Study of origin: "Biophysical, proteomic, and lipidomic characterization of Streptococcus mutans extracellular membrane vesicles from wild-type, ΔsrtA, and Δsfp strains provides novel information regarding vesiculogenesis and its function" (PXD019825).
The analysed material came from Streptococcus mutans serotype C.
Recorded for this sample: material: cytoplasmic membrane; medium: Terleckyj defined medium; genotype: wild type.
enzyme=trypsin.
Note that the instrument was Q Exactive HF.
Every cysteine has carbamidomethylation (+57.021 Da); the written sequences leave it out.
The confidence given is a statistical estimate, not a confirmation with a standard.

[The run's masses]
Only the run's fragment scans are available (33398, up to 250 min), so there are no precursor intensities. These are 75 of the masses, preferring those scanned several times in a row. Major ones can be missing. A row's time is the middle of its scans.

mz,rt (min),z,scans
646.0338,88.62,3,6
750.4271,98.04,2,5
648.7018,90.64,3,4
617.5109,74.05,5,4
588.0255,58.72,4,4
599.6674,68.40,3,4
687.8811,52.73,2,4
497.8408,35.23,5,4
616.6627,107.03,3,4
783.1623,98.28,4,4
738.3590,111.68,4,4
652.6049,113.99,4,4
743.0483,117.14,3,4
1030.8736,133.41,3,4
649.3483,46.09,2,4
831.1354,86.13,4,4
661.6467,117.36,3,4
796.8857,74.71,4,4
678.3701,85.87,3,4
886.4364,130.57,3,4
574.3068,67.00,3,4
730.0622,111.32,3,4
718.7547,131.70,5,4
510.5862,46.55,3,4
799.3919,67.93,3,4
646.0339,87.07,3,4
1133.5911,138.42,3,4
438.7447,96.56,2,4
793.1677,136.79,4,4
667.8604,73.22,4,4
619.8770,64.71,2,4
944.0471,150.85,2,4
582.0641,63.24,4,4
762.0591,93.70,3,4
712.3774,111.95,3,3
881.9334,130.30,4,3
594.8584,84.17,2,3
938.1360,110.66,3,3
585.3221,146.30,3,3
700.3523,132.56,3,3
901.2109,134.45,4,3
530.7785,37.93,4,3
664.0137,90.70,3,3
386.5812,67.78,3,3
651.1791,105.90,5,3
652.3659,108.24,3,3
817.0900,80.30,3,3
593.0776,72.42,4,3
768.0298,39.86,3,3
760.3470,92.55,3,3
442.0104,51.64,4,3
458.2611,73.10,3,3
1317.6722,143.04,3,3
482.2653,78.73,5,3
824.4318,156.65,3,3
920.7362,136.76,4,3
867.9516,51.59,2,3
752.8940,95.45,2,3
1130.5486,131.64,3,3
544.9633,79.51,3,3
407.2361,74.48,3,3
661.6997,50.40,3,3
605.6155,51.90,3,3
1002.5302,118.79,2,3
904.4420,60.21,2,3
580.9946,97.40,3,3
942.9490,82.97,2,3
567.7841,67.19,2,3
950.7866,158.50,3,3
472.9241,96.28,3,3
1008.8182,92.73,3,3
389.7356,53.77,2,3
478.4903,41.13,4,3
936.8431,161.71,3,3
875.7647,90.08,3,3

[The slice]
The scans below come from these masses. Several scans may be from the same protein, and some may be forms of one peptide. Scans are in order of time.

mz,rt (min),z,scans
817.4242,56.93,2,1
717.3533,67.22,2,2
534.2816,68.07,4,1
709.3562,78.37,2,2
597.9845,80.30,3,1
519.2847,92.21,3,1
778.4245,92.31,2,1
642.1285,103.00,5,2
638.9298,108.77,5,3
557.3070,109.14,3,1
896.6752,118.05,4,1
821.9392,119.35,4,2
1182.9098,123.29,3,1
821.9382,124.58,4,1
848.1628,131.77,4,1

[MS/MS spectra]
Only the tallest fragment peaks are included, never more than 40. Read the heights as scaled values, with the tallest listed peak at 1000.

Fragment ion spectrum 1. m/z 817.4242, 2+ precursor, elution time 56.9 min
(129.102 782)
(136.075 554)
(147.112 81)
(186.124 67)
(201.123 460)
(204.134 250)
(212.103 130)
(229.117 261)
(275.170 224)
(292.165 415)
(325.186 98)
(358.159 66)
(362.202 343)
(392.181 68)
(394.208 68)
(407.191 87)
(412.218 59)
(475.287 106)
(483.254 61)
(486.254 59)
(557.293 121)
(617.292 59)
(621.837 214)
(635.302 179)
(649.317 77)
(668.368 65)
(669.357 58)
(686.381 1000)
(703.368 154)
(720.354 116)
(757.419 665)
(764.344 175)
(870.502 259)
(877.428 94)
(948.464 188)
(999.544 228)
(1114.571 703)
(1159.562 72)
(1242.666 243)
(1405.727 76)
Labelled peaks:
147.11	y1 +K
204.13	y2 +G
275.17	y3 +A
362.20	y4 +S
475.29	y5 +L
686.38	y7 +PN
757.42	y8 +A
870.50	y9 +I
999.54	y10 +E
1114.57	y11 +D
1242.67	y12 +K
621.84	y12++
1405.73	y13 +Y
703.37	y13++
229.12	b2 +DI
392.18	b3 +Y
635.30	b5 +KD
764.34	b6 +E
877.43	b7 +I
948.46	b8 +A
1159.56	b10 +PN
129.10	y1-H2O
186.12	y2-H2O
668.37	y7-H2O
669.36	y7-NH3
617.29	b5-H2O
201.12	a2
212.10	PN internal
292.17	YK internal
325.19	PNL internal
358.16	DEI internal
407.19	YKD internal
412.22	PNLS internal
483.25	PNLSA internal
486.25	KDEI internal
136.08	Imm-Y
Peptide call: DIYKDEIAPNLSAGK
Probability: 0.99

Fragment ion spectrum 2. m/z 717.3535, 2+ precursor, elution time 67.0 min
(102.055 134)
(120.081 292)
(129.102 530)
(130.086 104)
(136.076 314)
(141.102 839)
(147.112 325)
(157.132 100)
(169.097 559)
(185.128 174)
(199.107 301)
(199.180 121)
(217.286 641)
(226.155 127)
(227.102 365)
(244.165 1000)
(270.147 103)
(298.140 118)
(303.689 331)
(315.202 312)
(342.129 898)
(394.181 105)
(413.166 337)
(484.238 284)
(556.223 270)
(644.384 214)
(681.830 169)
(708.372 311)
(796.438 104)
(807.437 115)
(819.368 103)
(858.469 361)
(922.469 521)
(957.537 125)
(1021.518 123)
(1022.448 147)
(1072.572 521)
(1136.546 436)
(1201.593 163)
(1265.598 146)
Labelled peaks:
147.11	y1 +K
244.17	y2 +P
315.20	y3 +A
708.37	y6 +FM(+15.99)V
807.44	y7 +V
922.47	y8 +D
1265.60	y11 +EDV
681.83	y12++ +P
169.10	b2 +AP
298.14	b3 +E
413.17	b4 +D
129.10	y1-H2O
130.09	y1-NH3
226.16	y2-H2O
858.47	y8-CH4SO
957.54	y9-CH4SO
141.10	a2
270.15	a3
199.11	PE-CO internal
227.10	PE internal
342.13	PED internal
394.18	VFM(+15.99) internal
556.22	PEDVD internal
102.06	Imm-E
120.08	Imm-F
Peptide call: APEDVDVFM(+15.99)VAPK
Probability: 0.99

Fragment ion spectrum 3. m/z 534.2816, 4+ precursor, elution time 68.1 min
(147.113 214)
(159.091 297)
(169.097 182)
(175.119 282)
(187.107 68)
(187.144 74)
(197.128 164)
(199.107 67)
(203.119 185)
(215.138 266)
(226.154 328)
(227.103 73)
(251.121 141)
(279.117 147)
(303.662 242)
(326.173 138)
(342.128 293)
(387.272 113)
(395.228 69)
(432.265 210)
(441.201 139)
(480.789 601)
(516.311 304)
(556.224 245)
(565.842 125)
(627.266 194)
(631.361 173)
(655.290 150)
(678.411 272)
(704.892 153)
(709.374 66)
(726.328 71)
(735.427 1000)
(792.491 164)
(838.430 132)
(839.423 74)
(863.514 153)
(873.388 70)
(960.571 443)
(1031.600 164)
Labelled peaks:
175.12	y1 +R
387.27	y3 +LV
678.41	y6 +PGH
735.43	y7 +G
863.51	y8 +K
432.27	y8++
960.57	y9 +P
480.79	y9++
1031.60	y10 +A
516.31	y10++
565.84	y11++ +V
631.36	y12++ +M
704.89	y13++ +F
169.10	b2 +AP
627.27	b6
726.33	b7 +V
873.39	b8 +F
199.11	PE-CO internal
226.15	PK internal
227.10	PE internal
251.12	FM-CO internal
279.12	FM internal
342.13	PED internal
441.20	PEDV internal
556.22	PEDVD internal
655.29	PEDVDV internal
Peptide call: APEDVDVFMVAPKGPGHLVR
Probability: 0.99

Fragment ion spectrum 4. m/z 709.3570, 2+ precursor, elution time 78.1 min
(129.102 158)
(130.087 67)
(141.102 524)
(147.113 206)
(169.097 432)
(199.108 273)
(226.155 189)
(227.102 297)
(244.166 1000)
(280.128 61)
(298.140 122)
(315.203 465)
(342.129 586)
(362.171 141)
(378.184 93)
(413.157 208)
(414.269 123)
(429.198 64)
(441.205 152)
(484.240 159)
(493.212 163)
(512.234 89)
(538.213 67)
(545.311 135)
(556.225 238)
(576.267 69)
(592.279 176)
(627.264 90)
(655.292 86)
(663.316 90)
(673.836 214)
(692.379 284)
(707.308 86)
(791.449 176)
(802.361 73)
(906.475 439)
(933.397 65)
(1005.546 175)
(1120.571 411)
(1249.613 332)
Compared with scan 2, the neutral mass is about 15.99 Da lighter. The peaks in common include that scan's b2, b3, y1, y2 and y3. Shifted by that mass, divided by the ion's charge: that scan's y6 to 692.38, y7 to 791.45, y8 to 906.48, y11 to 1249.61, y12++ to 673.84.
Labelled peaks:
147.11	y1 +K
244.17	y2 +P
315.20	y3 +A
414.27	y4 +V
545.31	y5 +M
692.38	y6 +F
791.45	y7 +V
906.48	y8 +D
1005.55	y9 +V
1120.57	y10 +D
1249.61	y11 +E
673.84	y12++ +P
169.10	b2 +AP
298.14	b3 +E
512.23	b5 +DV
627.26	b6 +D
129.10	y1-H2O
130.09	y1-NH3
226.16	y2-H2O
280.13	b3-H2O
141.10	a2
484.24	a5
199.11	PE-CO internal
227.10	PE internal
342.13	PED internal
362.17	DVF internal
378.18	VFM internal
429.20	DVDV internal
493.21	DVFM internal
556.23	PEDVD internal
655.29	PEDVDV internal
Peptide call: APEDVDVFMVAPK
Probability: 0.99

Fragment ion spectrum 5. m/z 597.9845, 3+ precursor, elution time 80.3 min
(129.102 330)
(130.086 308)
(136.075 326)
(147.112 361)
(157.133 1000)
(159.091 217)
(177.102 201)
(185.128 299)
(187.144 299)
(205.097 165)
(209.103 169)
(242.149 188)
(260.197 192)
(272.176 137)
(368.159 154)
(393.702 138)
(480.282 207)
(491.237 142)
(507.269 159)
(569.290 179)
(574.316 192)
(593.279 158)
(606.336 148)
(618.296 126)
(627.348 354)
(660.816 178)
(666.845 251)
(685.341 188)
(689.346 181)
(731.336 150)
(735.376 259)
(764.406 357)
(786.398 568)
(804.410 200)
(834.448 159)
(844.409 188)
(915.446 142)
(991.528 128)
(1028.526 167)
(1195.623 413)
Labelled peaks:
147.11	y1 +K
260.20	y2 +I
480.28	y4 +GY
627.35	y5 +F
764.41	y6 +H
991.53	y8 +NI
1195.62	y10 +GF
666.85	y11++ +H
804.41	y14++ +GFA
185.13	b2 +AL
242.15	b3 +G
915.45	b9
1028.53	b10 +I
685.34	b13++ +HFG
129.10	y1-H2O
130.09	y1-NH3
157.13	a2
177.10	GF-CO internal
205.10	GF internal
209.10	AH internal
368.16	FGY internal
136.08	Imm-Y
Peptide call: ALGFAHGFNIHFGYIK
Probability: 0.99

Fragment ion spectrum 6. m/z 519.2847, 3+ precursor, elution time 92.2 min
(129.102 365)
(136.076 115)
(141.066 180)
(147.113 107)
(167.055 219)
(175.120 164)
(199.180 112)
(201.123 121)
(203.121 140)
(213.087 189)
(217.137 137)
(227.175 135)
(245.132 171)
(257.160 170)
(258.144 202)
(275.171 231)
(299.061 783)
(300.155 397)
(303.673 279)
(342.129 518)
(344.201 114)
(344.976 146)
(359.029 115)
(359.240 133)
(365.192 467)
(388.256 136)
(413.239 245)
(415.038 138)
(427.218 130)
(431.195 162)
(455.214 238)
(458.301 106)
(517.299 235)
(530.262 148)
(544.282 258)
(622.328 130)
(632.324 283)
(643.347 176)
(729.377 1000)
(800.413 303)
Labelled peaks:
147.11	y1 +K
275.17	y2 +Q
388.26	y3 +I
517.30	y4 +E
632.32	y5 +D
729.38	y6 +P
365.19	y6++
800.41	y7 +A
300.16	b3 +ADI
413.24	b4 +I
544.28	b5 +M
643.35	b6 +V
129.10	y1-H2O
257.16	y2-H2O
258.14	y2-NH3
199.18	II-CO internal
213.09	PD internal
217.14	IM-CO internal
227.18	II internal
245.13	IM internal
342.13	PDE internal
344.20	IMV internal
455.21	PDEI internal
Peptide call: ADIIMVLAPDEIQK
Probability: 0.99

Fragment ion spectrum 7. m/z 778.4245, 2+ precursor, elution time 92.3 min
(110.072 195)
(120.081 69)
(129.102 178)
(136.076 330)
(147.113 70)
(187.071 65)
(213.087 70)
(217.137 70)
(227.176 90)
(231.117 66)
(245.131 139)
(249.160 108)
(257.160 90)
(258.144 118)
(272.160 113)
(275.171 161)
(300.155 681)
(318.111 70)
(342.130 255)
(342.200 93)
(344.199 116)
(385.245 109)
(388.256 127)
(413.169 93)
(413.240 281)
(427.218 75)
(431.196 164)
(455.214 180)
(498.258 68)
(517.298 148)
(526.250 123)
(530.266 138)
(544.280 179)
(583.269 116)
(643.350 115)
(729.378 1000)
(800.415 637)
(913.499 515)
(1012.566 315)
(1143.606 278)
Same neutral mass as scan 6, in a different charge state and at about the same time. Shared peaks include scan 6's b5, b6, y1, y2, y3, y4, y6 and y7.
Labelled peaks:
147.11	y1 +K
275.17	y2 +Q
388.26	y3 +I
517.30	y4 +E
729.38	y6 +PD
800.42	y7 +A
913.50	y8 +L
1012.57	y9 +V
1143.61	y10 +M
187.07	b2 +AD
300.16	b3 +I
413.24	b4 +I
544.28	b5 +M
643.35	b6 +V
129.10	y1-H2O
257.16	y2-H2O
258.14	y2-NH3
272.16	a3
385.25	a4
213.09	PD internal
217.14	IM-CO internal
227.18	II internal
231.12	MV internal
245.13	IM internal
342.13	PDE internal
342.20	DII internal
344.20	IMV internal
413.17	APDE internal
455.21	PDEI internal
583.27	PDEIQ internal
Peptide call: ADIIMVLAPDEIQK
Probability: 0.99

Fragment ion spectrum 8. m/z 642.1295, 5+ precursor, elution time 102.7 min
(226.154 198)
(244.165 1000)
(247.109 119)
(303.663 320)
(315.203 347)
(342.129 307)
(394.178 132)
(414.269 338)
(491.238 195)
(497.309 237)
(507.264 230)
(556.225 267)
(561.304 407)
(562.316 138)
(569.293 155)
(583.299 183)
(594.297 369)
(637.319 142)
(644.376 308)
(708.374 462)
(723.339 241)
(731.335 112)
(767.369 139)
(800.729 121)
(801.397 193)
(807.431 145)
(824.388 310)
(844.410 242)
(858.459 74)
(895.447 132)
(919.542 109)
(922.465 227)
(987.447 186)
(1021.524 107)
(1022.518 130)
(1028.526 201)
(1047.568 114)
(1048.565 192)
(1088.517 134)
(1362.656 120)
Compared with scan 2, this peptide measures about 1772.92 Da heavier. Recurring here: that scan's y2, y3, y6, y7 and y8.
Labelled peaks:
244.17	y2 +PK
315.20	y3 +A
414.27	y4 +V
561.30	y5 +M(+15.99)
708.37	y6 +F
807.43	y7 +V
922.47	y8 +D
1021.52	y9 +V
1362.66	y12 +PED
801.40	b8
1028.53	b10 +NI
583.30	b11++ +H
800.73	b22+++
226.15	y2-H2O
497.31	y5-CH4SO
644.38	y6-CH4SO
247.11	M(+15.99)V internal
342.13	PED internal
394.18	VFM(+15.99) internal
556.23	PEDVD internal
Peptide call: ALGFAHGFNIHFGYIKAPEDVDVFM(+15.99)VAPK
Probability: 0.90

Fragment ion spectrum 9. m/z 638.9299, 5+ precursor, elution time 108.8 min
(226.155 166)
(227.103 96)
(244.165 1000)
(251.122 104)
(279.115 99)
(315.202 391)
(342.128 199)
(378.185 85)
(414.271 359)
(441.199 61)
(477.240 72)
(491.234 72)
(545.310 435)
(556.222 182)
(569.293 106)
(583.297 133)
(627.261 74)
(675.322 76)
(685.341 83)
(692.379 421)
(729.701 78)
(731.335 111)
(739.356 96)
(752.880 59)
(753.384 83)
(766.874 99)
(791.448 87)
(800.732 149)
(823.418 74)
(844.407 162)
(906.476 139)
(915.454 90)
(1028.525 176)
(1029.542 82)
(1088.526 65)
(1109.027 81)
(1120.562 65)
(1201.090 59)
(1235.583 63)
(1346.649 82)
Against scan 8, this peptide measures about 16.00 Da lighter. The peaks in common include that scan's b10, b11++, b22+++, y2, y3 and y4. Moved by the same mass: scan 8's y5 to 545.31, y6 to 692.38, y7 to 791.45, y8 to 906.48, y12 to 1346.65.
Labelled peaks:
244.17	y2 +PK
315.20	y3 +A
414.27	y4 +V
545.31	y5 +M
692.38	y6 +F
791.45	y7 +V
906.48	y8 +D
1120.56	y10 +DV
1346.65	y12 +PE
915.45	b9
1028.53	b10 +I
583.30	b11++ +H
685.34	b13++ +FG
766.87	b14++ +Y
823.42	b15++ +I
800.73	b22+++
226.16	y2-H2O
227.10	PE internal
251.12	FM-CO internal
279.12	FM internal
342.13	PED internal
378.19	VFM internal
441.20	PEDV internal
556.22	PEDVD internal
Peptide call: ALGFAHGFNIHFGYIKAPEDVDVFMVAPK
Probability: 0.99

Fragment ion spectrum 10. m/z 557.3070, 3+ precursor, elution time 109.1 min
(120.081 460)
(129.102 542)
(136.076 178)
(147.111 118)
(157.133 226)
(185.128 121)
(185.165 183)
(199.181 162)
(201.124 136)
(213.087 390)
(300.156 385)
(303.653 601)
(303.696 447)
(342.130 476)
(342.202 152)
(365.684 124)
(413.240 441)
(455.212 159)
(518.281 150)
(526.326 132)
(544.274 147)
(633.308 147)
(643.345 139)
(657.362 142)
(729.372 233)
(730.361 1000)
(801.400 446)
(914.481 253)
Labelled peaks:
147.11	y1 +K
518.28	y4 +EIQ(+0.98)
633.31	y5 +D
730.36	y6 +P
365.68	y6++
801.40	y7 +A
914.48	y8 +L
185.13	b2 +LA
300.16	b3 +D
413.24	b4 +I
526.33	b5 +I
657.36	b6 +M
129.10	y1-H2O
157.13	a2
213.09	PD internal
342.13	PDE internal
342.20	DII internal
455.21	PDEI internal
Peptide call: LADIIMVLAPDEIQ(+0.98)K
Probability: 0.95

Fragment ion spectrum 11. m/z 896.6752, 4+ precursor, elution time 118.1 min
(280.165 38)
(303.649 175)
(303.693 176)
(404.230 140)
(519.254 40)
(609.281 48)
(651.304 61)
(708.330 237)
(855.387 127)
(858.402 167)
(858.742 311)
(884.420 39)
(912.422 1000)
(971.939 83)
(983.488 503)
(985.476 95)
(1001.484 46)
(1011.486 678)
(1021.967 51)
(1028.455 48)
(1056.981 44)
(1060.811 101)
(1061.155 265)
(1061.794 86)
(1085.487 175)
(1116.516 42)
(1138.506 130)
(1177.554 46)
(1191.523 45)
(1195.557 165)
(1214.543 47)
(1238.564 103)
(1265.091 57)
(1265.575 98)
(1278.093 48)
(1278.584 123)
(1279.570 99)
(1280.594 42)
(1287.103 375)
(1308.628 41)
Labelled peaks:
404.23	y3 +WAK
971.94	y17++
1056.98	y19++ +AV
1138.51	y20++ +Y
1238.56	y22++ +SL
1287.10	y23++ +P
651.30	b5
708.33	b6 +G
855.39	b7 +F
912.42	b8 +G
1011.49	b9 +V
1195.56	b11 +PS
1308.63	b24++
1278.09	y23-H2O++
1278.58	y23-NH3++
1177.55	b11-H2O
884.42	a8
983.49	a9
Peptide call: RTYTEGFGVPSLYAVYQNPTGNAENIALDWAK, carrying a calcium ion in place of two protons (+37.947 Da) at an undetermined site
Probability: 0.40
Other possibilities: something else, 0.60

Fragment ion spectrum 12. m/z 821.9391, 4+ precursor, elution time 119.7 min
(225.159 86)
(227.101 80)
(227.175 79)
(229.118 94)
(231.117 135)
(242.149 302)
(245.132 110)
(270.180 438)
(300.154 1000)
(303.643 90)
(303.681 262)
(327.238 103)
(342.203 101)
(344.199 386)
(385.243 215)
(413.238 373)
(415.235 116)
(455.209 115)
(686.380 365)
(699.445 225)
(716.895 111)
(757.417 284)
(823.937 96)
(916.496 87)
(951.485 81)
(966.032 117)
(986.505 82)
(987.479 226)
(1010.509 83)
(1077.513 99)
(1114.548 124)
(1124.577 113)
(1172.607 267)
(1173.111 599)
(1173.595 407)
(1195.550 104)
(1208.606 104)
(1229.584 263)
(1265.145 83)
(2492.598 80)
Relative to scan 10, this peptide measures about 1614.83 Da heavier. The peaks in common include scan 10's b3 and b4. Moved by the same mass, divided by the ion's charge: scan 10's y6++ to 1173.11 (y21++ here).
Labelled peaks:
686.38	y7
757.42	y8 +A
1124.58	y20++
1173.11	y21++ +P
1208.61	y22++ +A
1265.15	y23++ +L
300.15	b3 +LAD
413.24	b4 +I
385.24	a4
227.18	II internal
229.12	DI internal
231.12	MV internal
245.13	IM internal
342.20	DII internal
344.20	IMV internal
415.24	MVLA internal
455.21	PDEI internal
Peptide call: LADIIMVLAPDEIQ(+0.98)KDIYKDEIAPNLSAGK
Probability: 0.65
Other possibilities: LADIIMVLAPDEIQKDIYKDEIAPNLSAGK as its M+1 isotope, 0.10; something else, 0.25
Deamidation and a 13C precursor both add about 1 Da.

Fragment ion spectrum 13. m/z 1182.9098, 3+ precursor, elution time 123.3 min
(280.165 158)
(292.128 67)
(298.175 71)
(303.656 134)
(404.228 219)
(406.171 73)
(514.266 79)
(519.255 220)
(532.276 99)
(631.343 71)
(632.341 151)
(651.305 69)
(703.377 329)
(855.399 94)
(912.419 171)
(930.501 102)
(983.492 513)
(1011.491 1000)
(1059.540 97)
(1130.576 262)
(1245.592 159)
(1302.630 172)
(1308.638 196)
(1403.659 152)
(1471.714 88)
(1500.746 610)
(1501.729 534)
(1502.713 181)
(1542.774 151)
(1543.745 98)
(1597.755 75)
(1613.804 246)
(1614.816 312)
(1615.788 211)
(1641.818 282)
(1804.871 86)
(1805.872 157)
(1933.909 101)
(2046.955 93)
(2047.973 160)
Labelled peaks:
404.23	y3 +WAK
519.26	y4 +D
632.34	y5 +L
703.38	y6 +A
930.50	y8 +NI
1059.54	y9 +E
1130.58	y10 +A
1245.59	y11 +N(+0.98)
1302.63	y12 +G
1403.66	y13 +T
1500.75	y14 +P
651.31	b5
855.40	b7 +GF
912.42	b8 +G
1011.49	b9 +V
1308.64	b12 +PSL
1471.71	b13 +Y
1542.77	b14 +A
1641.82	b15 +V
1804.87	b16 +Y
2046.96	b18 +QN
1597.76	y15-NH3
983.49	a9
280.17	PSL-H2O internal
292.13	YQ internal
298.18	PSL internal
406.17	YQN internal
532.28	PSLYA internal
631.34	PSLYAV internal
1805.87	b16 isotope
2047.97	b18 isotope
Peptide call: RTYTEGFGVPSLYAVYQNPTGN(+0.98)AENIALDWAK
Probability: 0.98

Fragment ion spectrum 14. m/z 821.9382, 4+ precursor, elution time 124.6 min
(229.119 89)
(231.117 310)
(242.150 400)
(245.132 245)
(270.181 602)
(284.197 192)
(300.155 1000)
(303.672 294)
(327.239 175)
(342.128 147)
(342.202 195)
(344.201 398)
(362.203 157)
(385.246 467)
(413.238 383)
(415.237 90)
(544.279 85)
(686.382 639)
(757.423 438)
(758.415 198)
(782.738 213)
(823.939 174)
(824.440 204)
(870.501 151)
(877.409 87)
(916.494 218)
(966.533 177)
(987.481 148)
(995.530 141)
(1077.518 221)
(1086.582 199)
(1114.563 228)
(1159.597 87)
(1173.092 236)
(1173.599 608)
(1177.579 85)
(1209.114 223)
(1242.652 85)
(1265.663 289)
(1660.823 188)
Compared with scan 10, the neutral mass is about 1614.82 Da heavier. Recurring here: scan 10's b3 and b4. Shifted by that mass, divided by the ion's charge: scan 10's y6++ to 1173.09 (y21++ here).
Labelled peaks:
362.20	y4
686.38	y7 +PNL
757.42	y8 +A
870.50	y9 +I
1114.56	y11 +DE
1242.65	y12 +K
1173.09	y21++
300.16	b3 +LAD
413.24	b4 +I
385.25	a4
284.20	VLA internal
342.13	PDE internal
342.20	DII internal
344.20	IMV internal
415.24	MVLA internal
1173.60	y21++ isotope
Peptide call: LADIIMVLAPDEIQ(+0.98)KDIYKDEIAPNLSAGK
Probability: 0.70
Other possibilities: LADIIMVLAPDEIQKDIYKDEIAPNLSAGK as its M+1 isotope, 0.05; something else, 0.25
Deamidation and a 13C precursor both add about 1 Da.

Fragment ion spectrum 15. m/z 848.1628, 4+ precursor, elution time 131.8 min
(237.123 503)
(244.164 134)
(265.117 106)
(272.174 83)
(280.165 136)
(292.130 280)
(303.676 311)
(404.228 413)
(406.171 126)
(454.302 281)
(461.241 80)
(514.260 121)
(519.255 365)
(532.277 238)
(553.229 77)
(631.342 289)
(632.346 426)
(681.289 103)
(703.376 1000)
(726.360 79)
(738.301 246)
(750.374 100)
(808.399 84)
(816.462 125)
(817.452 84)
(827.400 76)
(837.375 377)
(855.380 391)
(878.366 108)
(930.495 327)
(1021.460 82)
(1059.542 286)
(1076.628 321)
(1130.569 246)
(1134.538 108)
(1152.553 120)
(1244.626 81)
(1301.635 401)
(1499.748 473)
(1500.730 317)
Compared with scan 13, the neutral mass is about 157.09 Da lighter. The peaks in common include scan 13's y3, y4, y5, y6, y8, y9 and y10.
Labelled peaks:
404.23	y3 +WAK
519.26	y4 +D
632.35	y5 +L
703.38	y6 +A
816.46	y7 +I
930.50	y8 +N
1059.54	y9 +E
1130.57	y10 +A
1244.63	y11 +N
1301.64	y12 +G
1499.75	y14 +PT
750.37	y14++
265.12	b2 +TY
855.38	b8
1152.55	b11 +PSL
681.29	b6-H2O
738.30	b7-H2O
837.38	b8-H2O
1021.46	b10-H2O
1134.54	b11-H2O
237.12	a2
292.13	YQ internal
406.17	YQN internal
461.24	PSLY internal
532.28	PSLYA internal
631.34	PSLYAV internal
Peptide call: TYTEGFGVPSLYAVYQNPTGNAENIALDWAK
Probability: 0.90

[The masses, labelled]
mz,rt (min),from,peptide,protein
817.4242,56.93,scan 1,DIYKDEIAPNLSAGK,ilvC
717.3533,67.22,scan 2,APEDVDVFM(+15.99)VAPK,ilvC
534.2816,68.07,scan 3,APEDVDVFMVAPKGPGHLVR,ilvC
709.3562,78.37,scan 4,APEDVDVFMVAPK,ilvC
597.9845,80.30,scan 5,ALGFAHGFNIHFGYIK,ilvC
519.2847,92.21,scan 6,ADIIMVLAPDEIQK,ilvC
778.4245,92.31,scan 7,ADIIMVLAPDEIQK,ilvC
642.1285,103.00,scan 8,ALGFAHGFNIHFGYIKAPEDVDVFM(+15.99)VAPK,ilvC
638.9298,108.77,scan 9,ALGFAHGFNIHFGYIKAPEDVDVFMVAPK,ilvC
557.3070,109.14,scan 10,LADIIMVLAPDEIQ(+0.98)K,ilvC
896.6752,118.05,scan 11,"RTYTEGFGVPSLYAVYQNPTGNAENIALDWAK, carrying a calcium ion in place of two protons (+37.947 Da) at an undetermined site (only a guess)","ilvC, if the peptide is right"
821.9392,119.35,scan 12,LADIIMVLAPDEIQ(+0.98)KDIYKDEIAPNLSAGK (uncertain),"ilvC, if the peptide is right"
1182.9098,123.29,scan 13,RTYTEGFGVPSLYAVYQNPTGN(+0.98)AENIALDWAK,ilvC
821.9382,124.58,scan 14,LADIIMVLAPDEIQ(+0.98)KDIYKDEIAPNLSAGK (uncertain),"ilvC, if the peptide is right"
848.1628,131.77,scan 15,TYTEGFGVPSLYAVYQNPTGNAENIALDWAK,ilvC

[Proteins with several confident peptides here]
- Scans 1, 2, 3, 4, 5, 6, 7, 8, 9, 10, 13 and 15: 9 peptides of Ketol-acid reductoisomerase (NADP(+)) (ilvC, Q8DW43). These scans cover residues 73-170 of its 340 residues. Scans 11, 12 and 14 may belong here too.